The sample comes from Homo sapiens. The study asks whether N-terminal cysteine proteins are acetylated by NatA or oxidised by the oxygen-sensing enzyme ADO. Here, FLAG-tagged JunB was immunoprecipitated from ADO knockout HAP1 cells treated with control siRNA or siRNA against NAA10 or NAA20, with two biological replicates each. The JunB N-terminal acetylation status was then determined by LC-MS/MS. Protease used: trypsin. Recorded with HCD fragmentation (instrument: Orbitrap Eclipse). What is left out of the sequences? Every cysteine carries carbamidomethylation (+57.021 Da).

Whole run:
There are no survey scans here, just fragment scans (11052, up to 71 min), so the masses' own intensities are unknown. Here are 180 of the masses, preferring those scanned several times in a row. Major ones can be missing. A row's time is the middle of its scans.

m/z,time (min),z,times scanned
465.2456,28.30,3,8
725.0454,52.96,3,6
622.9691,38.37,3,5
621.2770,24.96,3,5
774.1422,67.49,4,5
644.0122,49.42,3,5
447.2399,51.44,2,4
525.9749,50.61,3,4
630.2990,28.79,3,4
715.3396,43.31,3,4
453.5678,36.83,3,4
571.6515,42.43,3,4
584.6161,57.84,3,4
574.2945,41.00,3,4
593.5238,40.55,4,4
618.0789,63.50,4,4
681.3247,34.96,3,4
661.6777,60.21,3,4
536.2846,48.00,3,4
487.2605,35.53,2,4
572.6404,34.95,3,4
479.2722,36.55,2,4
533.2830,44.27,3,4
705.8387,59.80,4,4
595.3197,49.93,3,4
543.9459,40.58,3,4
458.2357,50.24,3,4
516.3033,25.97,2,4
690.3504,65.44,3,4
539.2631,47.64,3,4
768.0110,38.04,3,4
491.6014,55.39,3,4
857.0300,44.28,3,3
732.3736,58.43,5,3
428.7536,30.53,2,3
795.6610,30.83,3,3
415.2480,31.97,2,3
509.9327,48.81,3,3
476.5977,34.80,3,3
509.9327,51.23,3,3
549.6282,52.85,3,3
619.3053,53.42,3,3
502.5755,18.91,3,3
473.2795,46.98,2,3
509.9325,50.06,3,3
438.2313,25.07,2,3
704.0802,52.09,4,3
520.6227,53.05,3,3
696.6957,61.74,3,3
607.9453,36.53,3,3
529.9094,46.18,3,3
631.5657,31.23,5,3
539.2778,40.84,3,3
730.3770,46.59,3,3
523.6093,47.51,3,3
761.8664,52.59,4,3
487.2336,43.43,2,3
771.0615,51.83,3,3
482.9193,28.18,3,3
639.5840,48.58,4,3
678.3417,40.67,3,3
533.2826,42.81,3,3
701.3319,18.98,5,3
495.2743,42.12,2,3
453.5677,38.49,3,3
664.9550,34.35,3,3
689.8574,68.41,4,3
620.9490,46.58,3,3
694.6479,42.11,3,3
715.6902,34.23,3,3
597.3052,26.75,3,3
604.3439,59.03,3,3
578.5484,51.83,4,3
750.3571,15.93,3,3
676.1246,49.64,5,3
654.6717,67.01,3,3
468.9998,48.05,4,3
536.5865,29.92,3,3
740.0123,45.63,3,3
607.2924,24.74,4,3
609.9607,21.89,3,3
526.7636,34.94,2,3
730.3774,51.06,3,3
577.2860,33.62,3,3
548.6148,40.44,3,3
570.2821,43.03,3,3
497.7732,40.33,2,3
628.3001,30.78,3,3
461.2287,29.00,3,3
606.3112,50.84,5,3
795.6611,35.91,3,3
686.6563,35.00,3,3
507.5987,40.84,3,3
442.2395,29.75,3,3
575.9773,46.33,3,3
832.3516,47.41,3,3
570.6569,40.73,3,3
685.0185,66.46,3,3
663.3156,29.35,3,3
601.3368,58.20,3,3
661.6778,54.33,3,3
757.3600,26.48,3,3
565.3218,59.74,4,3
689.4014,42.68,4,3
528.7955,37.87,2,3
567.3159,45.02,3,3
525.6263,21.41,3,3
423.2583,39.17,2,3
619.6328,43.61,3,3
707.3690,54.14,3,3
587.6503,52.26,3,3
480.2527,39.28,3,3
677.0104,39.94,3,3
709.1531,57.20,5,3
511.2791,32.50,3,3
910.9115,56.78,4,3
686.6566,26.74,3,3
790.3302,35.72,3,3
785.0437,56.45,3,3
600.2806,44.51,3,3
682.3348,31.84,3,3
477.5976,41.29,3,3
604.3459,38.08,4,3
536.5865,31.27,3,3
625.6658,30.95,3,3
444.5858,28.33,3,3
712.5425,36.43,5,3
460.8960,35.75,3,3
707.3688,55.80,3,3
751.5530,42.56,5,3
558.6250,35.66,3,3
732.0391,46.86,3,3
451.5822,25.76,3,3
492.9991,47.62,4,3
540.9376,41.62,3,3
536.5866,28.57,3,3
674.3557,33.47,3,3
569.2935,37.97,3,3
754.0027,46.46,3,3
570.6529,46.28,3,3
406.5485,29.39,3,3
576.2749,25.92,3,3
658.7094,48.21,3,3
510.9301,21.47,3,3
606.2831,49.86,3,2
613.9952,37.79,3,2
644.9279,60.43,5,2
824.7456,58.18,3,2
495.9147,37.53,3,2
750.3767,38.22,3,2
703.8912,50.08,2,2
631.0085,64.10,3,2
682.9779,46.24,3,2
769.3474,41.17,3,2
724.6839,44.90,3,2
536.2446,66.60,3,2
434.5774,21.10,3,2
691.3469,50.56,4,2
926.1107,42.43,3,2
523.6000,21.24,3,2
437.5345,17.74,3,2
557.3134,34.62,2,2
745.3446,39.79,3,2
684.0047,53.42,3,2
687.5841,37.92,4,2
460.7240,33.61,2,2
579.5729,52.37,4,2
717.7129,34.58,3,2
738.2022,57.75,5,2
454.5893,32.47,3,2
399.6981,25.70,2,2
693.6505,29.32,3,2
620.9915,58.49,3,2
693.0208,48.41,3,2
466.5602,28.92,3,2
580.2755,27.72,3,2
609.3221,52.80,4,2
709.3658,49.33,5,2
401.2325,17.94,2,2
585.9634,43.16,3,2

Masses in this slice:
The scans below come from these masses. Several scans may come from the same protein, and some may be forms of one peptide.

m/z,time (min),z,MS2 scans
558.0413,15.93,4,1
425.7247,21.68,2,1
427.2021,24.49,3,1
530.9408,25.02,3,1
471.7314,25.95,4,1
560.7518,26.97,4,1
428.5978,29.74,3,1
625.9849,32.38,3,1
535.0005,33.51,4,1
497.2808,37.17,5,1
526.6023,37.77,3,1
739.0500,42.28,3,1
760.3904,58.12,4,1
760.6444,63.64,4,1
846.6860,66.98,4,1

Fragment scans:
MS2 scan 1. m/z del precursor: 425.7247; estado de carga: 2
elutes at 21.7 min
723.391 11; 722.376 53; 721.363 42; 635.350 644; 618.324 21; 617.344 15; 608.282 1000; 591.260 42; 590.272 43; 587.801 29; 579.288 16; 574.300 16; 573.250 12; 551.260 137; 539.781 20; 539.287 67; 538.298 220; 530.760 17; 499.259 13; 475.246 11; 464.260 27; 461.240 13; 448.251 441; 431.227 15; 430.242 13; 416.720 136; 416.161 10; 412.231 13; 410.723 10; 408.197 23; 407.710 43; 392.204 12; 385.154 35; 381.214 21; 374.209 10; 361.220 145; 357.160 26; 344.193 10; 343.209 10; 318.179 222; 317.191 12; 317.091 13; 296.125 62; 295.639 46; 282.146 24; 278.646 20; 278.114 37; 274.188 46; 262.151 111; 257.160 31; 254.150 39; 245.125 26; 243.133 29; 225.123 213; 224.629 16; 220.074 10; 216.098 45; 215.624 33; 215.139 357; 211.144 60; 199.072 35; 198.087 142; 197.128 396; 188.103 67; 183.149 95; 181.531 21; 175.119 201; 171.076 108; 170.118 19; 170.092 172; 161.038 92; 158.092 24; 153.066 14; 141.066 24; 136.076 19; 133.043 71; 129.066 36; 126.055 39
Candidate: QSPLYSR
Probability: 98%
Interpreted peaks: y1 at 175.119, y2 at 262.151, y4 at 538.298, y5 at 635.350, y5++ at 318.179, y6 at 722.376, b2 at 216.098, y1-NH3 at 158.092, y2-NH3 at 245.125, y5-H2O at 617.344, y5-NH3 at 618.324, b2-H2O at 198.087, b2-NH3 at 199.072, b3-NH3 at 296.125, a2 at 188.103, precursor-H2O++ at 416.720, int PLY at 374.209, int SPLY at 461.240, imm(Y) at 136.076

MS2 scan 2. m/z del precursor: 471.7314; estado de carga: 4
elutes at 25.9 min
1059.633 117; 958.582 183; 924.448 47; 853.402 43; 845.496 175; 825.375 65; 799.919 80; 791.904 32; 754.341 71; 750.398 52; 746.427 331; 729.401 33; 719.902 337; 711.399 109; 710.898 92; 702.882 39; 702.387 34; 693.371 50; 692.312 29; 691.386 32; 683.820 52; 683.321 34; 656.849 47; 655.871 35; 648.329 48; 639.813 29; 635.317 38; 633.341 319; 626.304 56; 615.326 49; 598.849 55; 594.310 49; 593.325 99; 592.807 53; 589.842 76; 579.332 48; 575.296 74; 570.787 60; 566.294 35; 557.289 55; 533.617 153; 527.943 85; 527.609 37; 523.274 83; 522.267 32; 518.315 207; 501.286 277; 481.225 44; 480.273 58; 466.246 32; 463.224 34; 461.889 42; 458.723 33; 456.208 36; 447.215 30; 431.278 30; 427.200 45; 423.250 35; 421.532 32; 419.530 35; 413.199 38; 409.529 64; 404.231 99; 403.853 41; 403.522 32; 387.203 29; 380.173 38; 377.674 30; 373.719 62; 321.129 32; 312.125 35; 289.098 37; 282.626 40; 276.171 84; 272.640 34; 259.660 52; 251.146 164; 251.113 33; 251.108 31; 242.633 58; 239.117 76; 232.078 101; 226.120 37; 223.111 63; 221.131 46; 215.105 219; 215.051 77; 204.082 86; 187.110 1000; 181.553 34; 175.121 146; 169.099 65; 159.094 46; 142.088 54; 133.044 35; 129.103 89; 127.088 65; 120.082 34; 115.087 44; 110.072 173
Candidate: HTFWQFRHENPQTR
Probability: 99%
Interpreted peaks: y1 at 175.121, y2 at 276.171, y3 at 404.231, y4 at 501.286, y4++ at 251.146, y5 at 615.326, y9++ at 592.807, b2 at 239.117, b8++ at 570.787, b10+++ at 461.889, y3-NH3 at 387.203, y4-NH3++ at 242.633, y10-NH3++ at 648.329, b9-H2O++ at 626.304, b10-H2O++ at 683.321, b10-NH3++ at 683.820, imm(H) at 110.072, imm(F) at 120.082, imm(W) at 159.094

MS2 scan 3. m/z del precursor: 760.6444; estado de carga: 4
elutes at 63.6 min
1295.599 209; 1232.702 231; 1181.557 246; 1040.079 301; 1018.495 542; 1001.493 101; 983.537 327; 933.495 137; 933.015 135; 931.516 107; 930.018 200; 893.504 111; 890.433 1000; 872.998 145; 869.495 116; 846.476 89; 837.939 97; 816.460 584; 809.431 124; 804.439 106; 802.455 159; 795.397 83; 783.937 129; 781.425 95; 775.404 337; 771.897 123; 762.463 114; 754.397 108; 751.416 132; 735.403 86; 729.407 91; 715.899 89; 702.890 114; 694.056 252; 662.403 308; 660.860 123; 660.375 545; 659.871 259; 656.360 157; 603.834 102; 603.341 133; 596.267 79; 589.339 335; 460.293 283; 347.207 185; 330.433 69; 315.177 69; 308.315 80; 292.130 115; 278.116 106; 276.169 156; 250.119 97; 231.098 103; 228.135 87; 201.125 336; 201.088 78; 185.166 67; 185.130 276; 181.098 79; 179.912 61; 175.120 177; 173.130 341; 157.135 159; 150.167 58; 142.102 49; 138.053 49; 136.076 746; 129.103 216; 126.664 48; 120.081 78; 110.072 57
Candidate: LAEPSQMLKHAVVNLINYQDDAELATR
Probability: 99%
Interpreted peaks: y1 at 175.120, y2 at 276.169, y3 at 347.207, y4 at 460.293, y5 at 589.339, y6 at 660.375, y7 at 775.404, y8 at 890.433, y9 at 1018.495, y10 at 1181.557, y11 at 1295.599, b2 at 185.130, b11++ at 603.834, b13++ at 702.890, b15++ at 816.460, b16++ at 872.998, b17++ at 930.018, a2 at 157.135, int AE at 201.088, int NL at 228.135, int NY at 278.116, int YQ at 292.130, imm(H) at 110.072, imm(Y) at 136.076

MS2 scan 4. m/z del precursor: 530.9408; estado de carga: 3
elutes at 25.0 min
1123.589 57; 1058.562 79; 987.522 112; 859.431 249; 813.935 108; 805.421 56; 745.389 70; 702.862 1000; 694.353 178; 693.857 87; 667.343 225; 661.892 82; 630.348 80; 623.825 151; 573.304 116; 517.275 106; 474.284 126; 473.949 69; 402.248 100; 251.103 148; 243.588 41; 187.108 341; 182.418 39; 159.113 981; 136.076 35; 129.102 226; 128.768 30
Candidate: SVASTSAKNDLDLNR
Probability: 99%
Interpreted peaks: y3 at 402.248, y4 at 517.275, y6 at 745.389, y7 at 859.431, y8 at 987.522, y9 at 1058.562, y10++ at 573.304, y11++ at 623.825, y12++ at 667.343, y13++ at 702.862, b2 at 187.108, y13-H2O++ at 693.857, y13-NH3++ at 694.353, a2 at 159.113

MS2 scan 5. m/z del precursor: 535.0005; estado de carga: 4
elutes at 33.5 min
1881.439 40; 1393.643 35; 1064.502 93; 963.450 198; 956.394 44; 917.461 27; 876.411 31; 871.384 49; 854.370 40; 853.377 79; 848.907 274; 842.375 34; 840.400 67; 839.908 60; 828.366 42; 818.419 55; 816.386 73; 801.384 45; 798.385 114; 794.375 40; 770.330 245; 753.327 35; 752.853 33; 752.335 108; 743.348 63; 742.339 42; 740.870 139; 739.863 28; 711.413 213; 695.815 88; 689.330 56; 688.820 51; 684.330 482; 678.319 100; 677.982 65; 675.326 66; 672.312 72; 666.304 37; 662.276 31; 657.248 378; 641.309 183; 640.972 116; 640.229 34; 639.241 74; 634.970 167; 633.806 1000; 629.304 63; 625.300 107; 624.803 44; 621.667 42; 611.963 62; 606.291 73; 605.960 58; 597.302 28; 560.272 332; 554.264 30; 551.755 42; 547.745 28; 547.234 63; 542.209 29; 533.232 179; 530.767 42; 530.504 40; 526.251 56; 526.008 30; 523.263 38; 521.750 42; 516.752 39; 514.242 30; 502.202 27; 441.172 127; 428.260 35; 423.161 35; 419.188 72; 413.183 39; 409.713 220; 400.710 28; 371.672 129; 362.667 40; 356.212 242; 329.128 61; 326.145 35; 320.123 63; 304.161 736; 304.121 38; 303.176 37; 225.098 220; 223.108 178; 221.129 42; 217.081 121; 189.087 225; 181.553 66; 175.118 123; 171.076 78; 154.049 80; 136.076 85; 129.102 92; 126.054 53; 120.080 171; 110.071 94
Candidate: SESHTDLTFSRELTNDER
Probability: 99%
Interpreted peaks: y1 at 175.118, y2 at 304.161, y3 at 419.188, y4 at 533.232, y7 at 876.411, y8++ at 516.752, y9++ at 560.272, y10++ at 633.806, y11++ at 684.330, y12++ at 740.870, y13++ at 798.385, y14++ at 848.907, y15+++ at 611.963, y16+++ at 640.972, b2 at 217.081, b4 at 441.172, b6 at 657.248, b6++ at 329.128, b7 at 770.330, b8 at 871.384, b12++ at 695.815, y9-NH3++ at 551.755, y10-H2O++ at 624.803, y10-NH3++ at 625.300, y11-H2O++ at 675.326, y14-H2O++ at 839.908, y14-NH3++ at 840.400, b4-H2O at 423.161, b6-H2O at 639.241, b6-H2O++ at 320.123, b13-H2O++ at 743.348, b14-NH3++ at 794.375, a2 at 189.087, a7 at 742.339, int SH at 225.098, int SHT at 326.145, imm(H) at 110.071, imm(F) at 120.080, y16+++ iso1 at 641.309

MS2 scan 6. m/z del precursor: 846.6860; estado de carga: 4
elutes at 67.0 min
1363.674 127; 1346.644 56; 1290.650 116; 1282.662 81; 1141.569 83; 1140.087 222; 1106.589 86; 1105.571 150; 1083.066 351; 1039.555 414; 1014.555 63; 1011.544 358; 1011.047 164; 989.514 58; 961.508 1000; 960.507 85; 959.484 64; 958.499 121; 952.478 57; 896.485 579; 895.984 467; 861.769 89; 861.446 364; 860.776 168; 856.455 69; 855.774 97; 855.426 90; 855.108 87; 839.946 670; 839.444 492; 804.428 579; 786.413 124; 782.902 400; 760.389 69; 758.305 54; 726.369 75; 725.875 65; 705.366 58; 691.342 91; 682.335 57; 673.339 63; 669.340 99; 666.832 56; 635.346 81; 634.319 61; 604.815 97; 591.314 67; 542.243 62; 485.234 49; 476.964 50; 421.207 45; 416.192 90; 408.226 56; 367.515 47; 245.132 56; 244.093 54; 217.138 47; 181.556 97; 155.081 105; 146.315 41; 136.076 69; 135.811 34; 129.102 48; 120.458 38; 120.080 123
Candidate: VGGPPPEGLPGFNSGVMLLNLEAMRQSPLYSR
Probability: 99%
Interpreted peaks: y5 at 635.346, y10++ at 604.815, y11++ at 669.340, y12++ at 725.875, y13++ at 782.902, y14++ at 839.444, y15++ at 895.984, y16++ at 961.508, y17++ at 1011.047, y18++ at 1039.555, y19++ at 1083.066, y20++ at 1140.087, y20+++ at 760.389, y23++ at 1290.650, y23+++ at 860.776, y26+++ at 960.507, b5 at 408.226, b7 at 634.319, b8 at 691.342, b9 at 804.428, b11 at 958.499, b12 at 1105.571, b15 at 1363.674, y6-NH3 at 705.366, y8-NH3 at 989.514, b8-H2O at 673.339, b9-H2O at 786.413, b15-NH3 at 1346.644, a2 at 129.102, int GP at 155.081, int ML-CO at 217.138, int ML at 245.132, int PGFN at 416.192, int PPPE at 421.207, int PPPEGL at 591.314, imm(F) at 120.080, imm(Y) at 136.076, y14++ iso1 at 839.946, y15++ iso1 at 896.485, y17++ iso1 at 1011.544

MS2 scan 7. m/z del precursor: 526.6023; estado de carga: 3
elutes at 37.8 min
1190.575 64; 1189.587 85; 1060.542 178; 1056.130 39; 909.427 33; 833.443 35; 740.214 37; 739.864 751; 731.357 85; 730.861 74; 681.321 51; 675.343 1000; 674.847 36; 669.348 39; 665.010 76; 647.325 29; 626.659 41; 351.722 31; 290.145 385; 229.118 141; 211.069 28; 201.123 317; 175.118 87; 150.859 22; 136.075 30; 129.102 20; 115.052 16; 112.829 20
Candidate: VEGNLRVEYLDDR
Probability: 99%
Interpreted peaks: y1 at 175.118, y2 at 290.145, y5 at 681.321, y7 at 909.427, y11++ at 675.343, y12++ at 739.864, b2 at 229.118, b9 at 1060.542, y12-H2O++ at 730.861, y12-NH3++ at 731.357, a2 at 201.123, imm(Y) at 136.075

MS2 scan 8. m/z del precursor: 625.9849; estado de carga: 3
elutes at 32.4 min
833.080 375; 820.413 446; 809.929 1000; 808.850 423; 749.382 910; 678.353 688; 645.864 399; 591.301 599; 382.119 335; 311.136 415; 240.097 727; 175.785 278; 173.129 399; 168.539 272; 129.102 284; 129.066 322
Candidate: EQAEQTLKQAASTDSLR
Probability: 90%
Interpreted peaks: y5 at 591.301, y6 at 678.353, y7 at 749.382, y8 at 820.413, y12++ at 645.864, y15++ at 809.929, b2-H2O at 240.097, b3-H2O at 311.136

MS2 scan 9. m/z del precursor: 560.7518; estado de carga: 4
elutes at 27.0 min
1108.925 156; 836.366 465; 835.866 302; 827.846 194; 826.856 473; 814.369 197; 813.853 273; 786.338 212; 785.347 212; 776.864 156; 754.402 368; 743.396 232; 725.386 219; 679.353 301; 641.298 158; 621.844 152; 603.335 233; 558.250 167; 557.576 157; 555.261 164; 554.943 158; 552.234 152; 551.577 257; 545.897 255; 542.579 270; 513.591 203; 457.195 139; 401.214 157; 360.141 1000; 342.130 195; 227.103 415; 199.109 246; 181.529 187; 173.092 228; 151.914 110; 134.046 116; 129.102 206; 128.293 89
Candidate: CEGHVKIYHGNCNTPIPED
Probability: 60%
Interpreted peaks: y1 at 134.046, y3 at 360.141, b13++ at 785.347, b14++ at 835.866, b14+++ at 557.576, y3-H2O at 342.130, b14-H2O++ at 826.856, b14++ iso1 at 836.366

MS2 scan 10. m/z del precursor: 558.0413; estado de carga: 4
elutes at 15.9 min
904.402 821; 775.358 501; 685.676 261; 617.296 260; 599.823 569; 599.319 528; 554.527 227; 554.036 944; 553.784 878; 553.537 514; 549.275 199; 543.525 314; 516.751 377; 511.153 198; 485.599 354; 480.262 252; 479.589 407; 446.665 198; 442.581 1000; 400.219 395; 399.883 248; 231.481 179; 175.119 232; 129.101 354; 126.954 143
Candidate: RPRPPCAKPHKEGTGQQER
Probability: 90%
Interpreted peaks: y1 at 175.119, y5 at 617.296, y7 at 775.358, y8 at 904.402, y9++ at 516.751, b10++ at 599.319, b10+++ at 399.883, b11+++ at 442.581, b12+++ at 485.599, b18+++ at 685.676, precursor-H2O++++ at 553.537, precursor-NH3++++ at 553.784, int PHKEG at 549.275, precursor-NH3++++ iso1 at 554.036, b10++ iso1 at 599.823

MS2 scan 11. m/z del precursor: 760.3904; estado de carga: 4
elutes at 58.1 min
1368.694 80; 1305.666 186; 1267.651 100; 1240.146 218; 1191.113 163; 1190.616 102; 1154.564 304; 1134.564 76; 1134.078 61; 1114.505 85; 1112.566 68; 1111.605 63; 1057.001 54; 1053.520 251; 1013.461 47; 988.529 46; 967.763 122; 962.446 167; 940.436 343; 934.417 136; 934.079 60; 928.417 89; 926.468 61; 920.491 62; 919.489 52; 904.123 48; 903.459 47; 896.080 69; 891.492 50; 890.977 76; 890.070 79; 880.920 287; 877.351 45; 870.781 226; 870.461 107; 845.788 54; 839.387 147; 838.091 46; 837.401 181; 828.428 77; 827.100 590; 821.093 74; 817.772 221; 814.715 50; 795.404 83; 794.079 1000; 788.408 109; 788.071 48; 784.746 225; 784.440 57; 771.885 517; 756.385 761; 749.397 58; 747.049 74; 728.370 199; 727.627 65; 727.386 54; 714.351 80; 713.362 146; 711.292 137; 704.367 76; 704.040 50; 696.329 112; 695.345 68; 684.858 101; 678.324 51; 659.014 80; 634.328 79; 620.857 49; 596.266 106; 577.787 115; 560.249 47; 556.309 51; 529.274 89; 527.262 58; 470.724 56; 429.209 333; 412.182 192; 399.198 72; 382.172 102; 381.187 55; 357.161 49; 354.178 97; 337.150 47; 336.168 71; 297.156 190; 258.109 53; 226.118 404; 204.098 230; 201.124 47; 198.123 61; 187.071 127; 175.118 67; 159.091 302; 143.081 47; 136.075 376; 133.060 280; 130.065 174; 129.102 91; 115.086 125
Candidate: RKEDLLDQLKQEGQVGHYELVMPQAN
Probability: 99%
Interpreted peaks: y1 at 133.060, y2 at 204.098, y4 at 429.209, y5 at 560.249, b4 at 529.274, b7 at 870.461, b9 at 1111.605, b9++ at 556.309, b15++ at 890.977, b16++ at 919.489, b17+++ at 659.014, b18+++ at 713.362, b19++ at 1134.078, b19+++ at 756.385, b20++ at 1190.616, b20+++ at 794.079, b21++ at 1240.146, b21+++ at 827.100, b22++ at 1305.666, b22+++ at 870.781, y2-NH3 at 187.071, y4-NH3 at 412.182, int PQ-CO at 198.123, int PQ at 226.118, int QE at 258.109, int PQA at 297.156, int MPQ at 357.161, imm(Y) at 136.075, b20++ iso1 at 1191.113

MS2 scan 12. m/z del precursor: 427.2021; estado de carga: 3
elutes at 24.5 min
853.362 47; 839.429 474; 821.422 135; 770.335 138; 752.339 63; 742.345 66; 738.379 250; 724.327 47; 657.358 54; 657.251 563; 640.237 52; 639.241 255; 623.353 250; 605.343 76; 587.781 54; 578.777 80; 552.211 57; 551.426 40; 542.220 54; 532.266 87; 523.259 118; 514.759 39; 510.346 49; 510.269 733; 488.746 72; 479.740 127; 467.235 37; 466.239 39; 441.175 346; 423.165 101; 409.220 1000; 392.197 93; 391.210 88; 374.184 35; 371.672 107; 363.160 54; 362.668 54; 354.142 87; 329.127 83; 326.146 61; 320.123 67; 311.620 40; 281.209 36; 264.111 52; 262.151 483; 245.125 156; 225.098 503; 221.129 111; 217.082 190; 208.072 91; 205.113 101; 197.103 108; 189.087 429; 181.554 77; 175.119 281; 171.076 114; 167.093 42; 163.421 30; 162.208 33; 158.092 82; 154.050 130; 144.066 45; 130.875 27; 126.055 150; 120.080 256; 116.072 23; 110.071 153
Against scan 5, this peptide measures about 857.39 Da lighter. Shared peaks include scan 5's b2, b4, b6, b6++, b7 and y1. Shifted by that mass, divided by the ion's charge: that scan's y10++ to 205.113 (y3++ here).
Candidate: SESHTDLTFSR
Probability: 99%
Interpreted peaks: y1 at 175.119, y2 at 262.151, y3 at 409.220, y3++ at 205.113, y4 at 510.269, y5 at 623.353, y6 at 738.379, y7 at 839.429, y8++ at 488.746, y9++ at 532.266, b2 at 217.082, b4 at 441.175, b5 at 542.220, b6 at 657.251, b6++ at 329.127, b7 at 770.335, y1-NH3 at 158.092, y2-NH3 at 245.125, y3-H2O at 391.210, y3-NH3 at 392.197, y5-H2O at 605.343, y7-H2O at 821.422, y8-H2O++ at 479.740, y9-H2O++ at 523.259, y10-H2O++ at 587.781, b4-H2O at 423.165, b6-H2O at 639.241, b6-H2O++ at 320.123, b8-H2O at 853.362, a2 at 189.087, int SH-CO at 197.103, int SH at 225.098, int SHT at 326.146, int ESH at 354.142, imm(H) at 110.071, imm(F) at 120.080

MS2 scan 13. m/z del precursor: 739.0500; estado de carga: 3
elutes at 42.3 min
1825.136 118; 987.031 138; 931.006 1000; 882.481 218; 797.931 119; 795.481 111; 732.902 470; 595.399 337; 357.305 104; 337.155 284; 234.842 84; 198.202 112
Candidate: EPQPGLEPREGTEAEPLPLR
Probability: 90%
Interpreted peaks: y5 at 595.399, y7 at 795.481, y13++ at 732.902, y16++ at 882.481, y17++ at 931.006, b3-H2O at 337.155

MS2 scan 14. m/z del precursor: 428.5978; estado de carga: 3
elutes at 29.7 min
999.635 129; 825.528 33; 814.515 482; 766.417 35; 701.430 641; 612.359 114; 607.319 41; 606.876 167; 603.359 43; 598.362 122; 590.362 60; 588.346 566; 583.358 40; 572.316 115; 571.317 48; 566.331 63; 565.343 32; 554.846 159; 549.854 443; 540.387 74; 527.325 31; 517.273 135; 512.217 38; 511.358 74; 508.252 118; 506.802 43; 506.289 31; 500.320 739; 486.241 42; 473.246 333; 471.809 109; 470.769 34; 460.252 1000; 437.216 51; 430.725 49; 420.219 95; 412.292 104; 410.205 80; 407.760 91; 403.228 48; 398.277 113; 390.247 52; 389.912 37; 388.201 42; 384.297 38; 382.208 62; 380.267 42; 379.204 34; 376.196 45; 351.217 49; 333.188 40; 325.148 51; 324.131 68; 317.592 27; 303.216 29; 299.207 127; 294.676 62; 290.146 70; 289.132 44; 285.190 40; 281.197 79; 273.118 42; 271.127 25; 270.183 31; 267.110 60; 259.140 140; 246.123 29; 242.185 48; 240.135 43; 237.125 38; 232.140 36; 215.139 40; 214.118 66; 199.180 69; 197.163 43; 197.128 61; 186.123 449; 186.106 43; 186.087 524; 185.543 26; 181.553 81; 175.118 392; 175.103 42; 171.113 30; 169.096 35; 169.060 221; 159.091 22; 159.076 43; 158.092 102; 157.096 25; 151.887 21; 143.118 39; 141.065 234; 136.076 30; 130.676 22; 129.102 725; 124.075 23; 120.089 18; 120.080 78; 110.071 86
Candidate: ANVGKLLKGIDR
Probability: 99%
Interpreted peaks: y1 at 175.118, y2 at 290.146, y3 at 403.228, y4 at 460.252, y5 at 588.346, y5++ at 294.676, y6 at 701.430, y6++ at 351.217, y7 at 814.515, y7++ at 407.760, y8++ at 471.809, y9 at 999.635, y9++ at 500.320, y10++ at 549.854, y11++ at 606.876, b2 at 186.087, b6 at 583.358, y2-NH3 at 273.118, y5-NH3 at 571.317, y11-NH3++ at 598.362, b2-NH3 at 169.060, b4-NH3 at 325.148, b6-H2O at 565.343, b6-NH3 at 566.331, a2 at 158.092, int VG-CO at 129.102, int GI-CO at 143.118, int VG at 157.096, int GI at 171.113, int GK at 186.123, int NV at 214.118, int KL at 242.185, int VGK at 285.190, int GKL at 299.207, int VGKL at 398.277, int GKLL at 412.292

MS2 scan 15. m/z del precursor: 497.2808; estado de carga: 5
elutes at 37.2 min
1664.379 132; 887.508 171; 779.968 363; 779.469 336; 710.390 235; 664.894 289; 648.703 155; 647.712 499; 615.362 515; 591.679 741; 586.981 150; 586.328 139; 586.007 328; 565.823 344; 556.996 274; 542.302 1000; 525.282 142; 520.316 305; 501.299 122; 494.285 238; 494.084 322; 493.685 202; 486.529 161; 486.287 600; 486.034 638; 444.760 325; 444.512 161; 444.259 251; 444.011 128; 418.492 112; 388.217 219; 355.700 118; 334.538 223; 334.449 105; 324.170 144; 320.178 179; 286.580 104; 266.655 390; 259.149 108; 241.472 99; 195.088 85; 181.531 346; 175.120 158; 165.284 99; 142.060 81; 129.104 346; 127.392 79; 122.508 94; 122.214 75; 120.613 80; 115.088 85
Candidate: no peptide assigned

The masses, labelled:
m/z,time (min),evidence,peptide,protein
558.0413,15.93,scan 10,RPRPPCAKPHKEGTGQQER,LARP1
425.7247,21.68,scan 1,QSPLYSR,XXYLT1
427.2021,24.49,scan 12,SESHTDLTFSR,NKRF
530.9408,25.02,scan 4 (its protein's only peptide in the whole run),SVASTSAKNDLDLNR,JMJD1C (rests on one peptide)
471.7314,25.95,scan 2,HTFWQFRHENPQTR,XXYLT1
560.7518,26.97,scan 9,CEGHVKIYHGNCNTPIPED (uncertain),"XXYLT1, if the peptide is right"
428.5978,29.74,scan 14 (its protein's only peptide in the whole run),ANVGKLLKGIDR,EIF3K (rests on one peptide)
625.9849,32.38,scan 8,EQAEQTLKQAASTDSLR,DACH1
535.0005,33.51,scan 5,SESHTDLTFSRELTNDER,NKRF
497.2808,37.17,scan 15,no label,-
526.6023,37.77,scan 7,VEGNLRVEYLDDR,TP53
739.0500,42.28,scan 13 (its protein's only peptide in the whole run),EPQPGLEPREGTEAEPLPLR,MAP3K6 (rests on one peptide)
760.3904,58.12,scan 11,RKEDLLDQLKQEGQVGHYELVMPQAN,NKRF
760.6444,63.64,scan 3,LAEPSQMLKHAVVNLINYQDDAELATR,CTNNB1
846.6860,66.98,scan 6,VGGPPPEGLPGFNSGVMLLNLEAMRQSPLYSR,XXYLT1

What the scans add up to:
- Scans 1, 2 and 6: 3 peptides of Xyloside xylosyltransferase 1 (XXYLT1, Q8NBI6). These scans cover residues 263-308 of its 393 residues. Scan 9 may belong here too.
- Scans 5, 11 and 12: 3 peptides of NF-kappa-B-repressing factor (NKRF, O15226). These scans cover residues 616-633 and 665-690 of its 690 residues.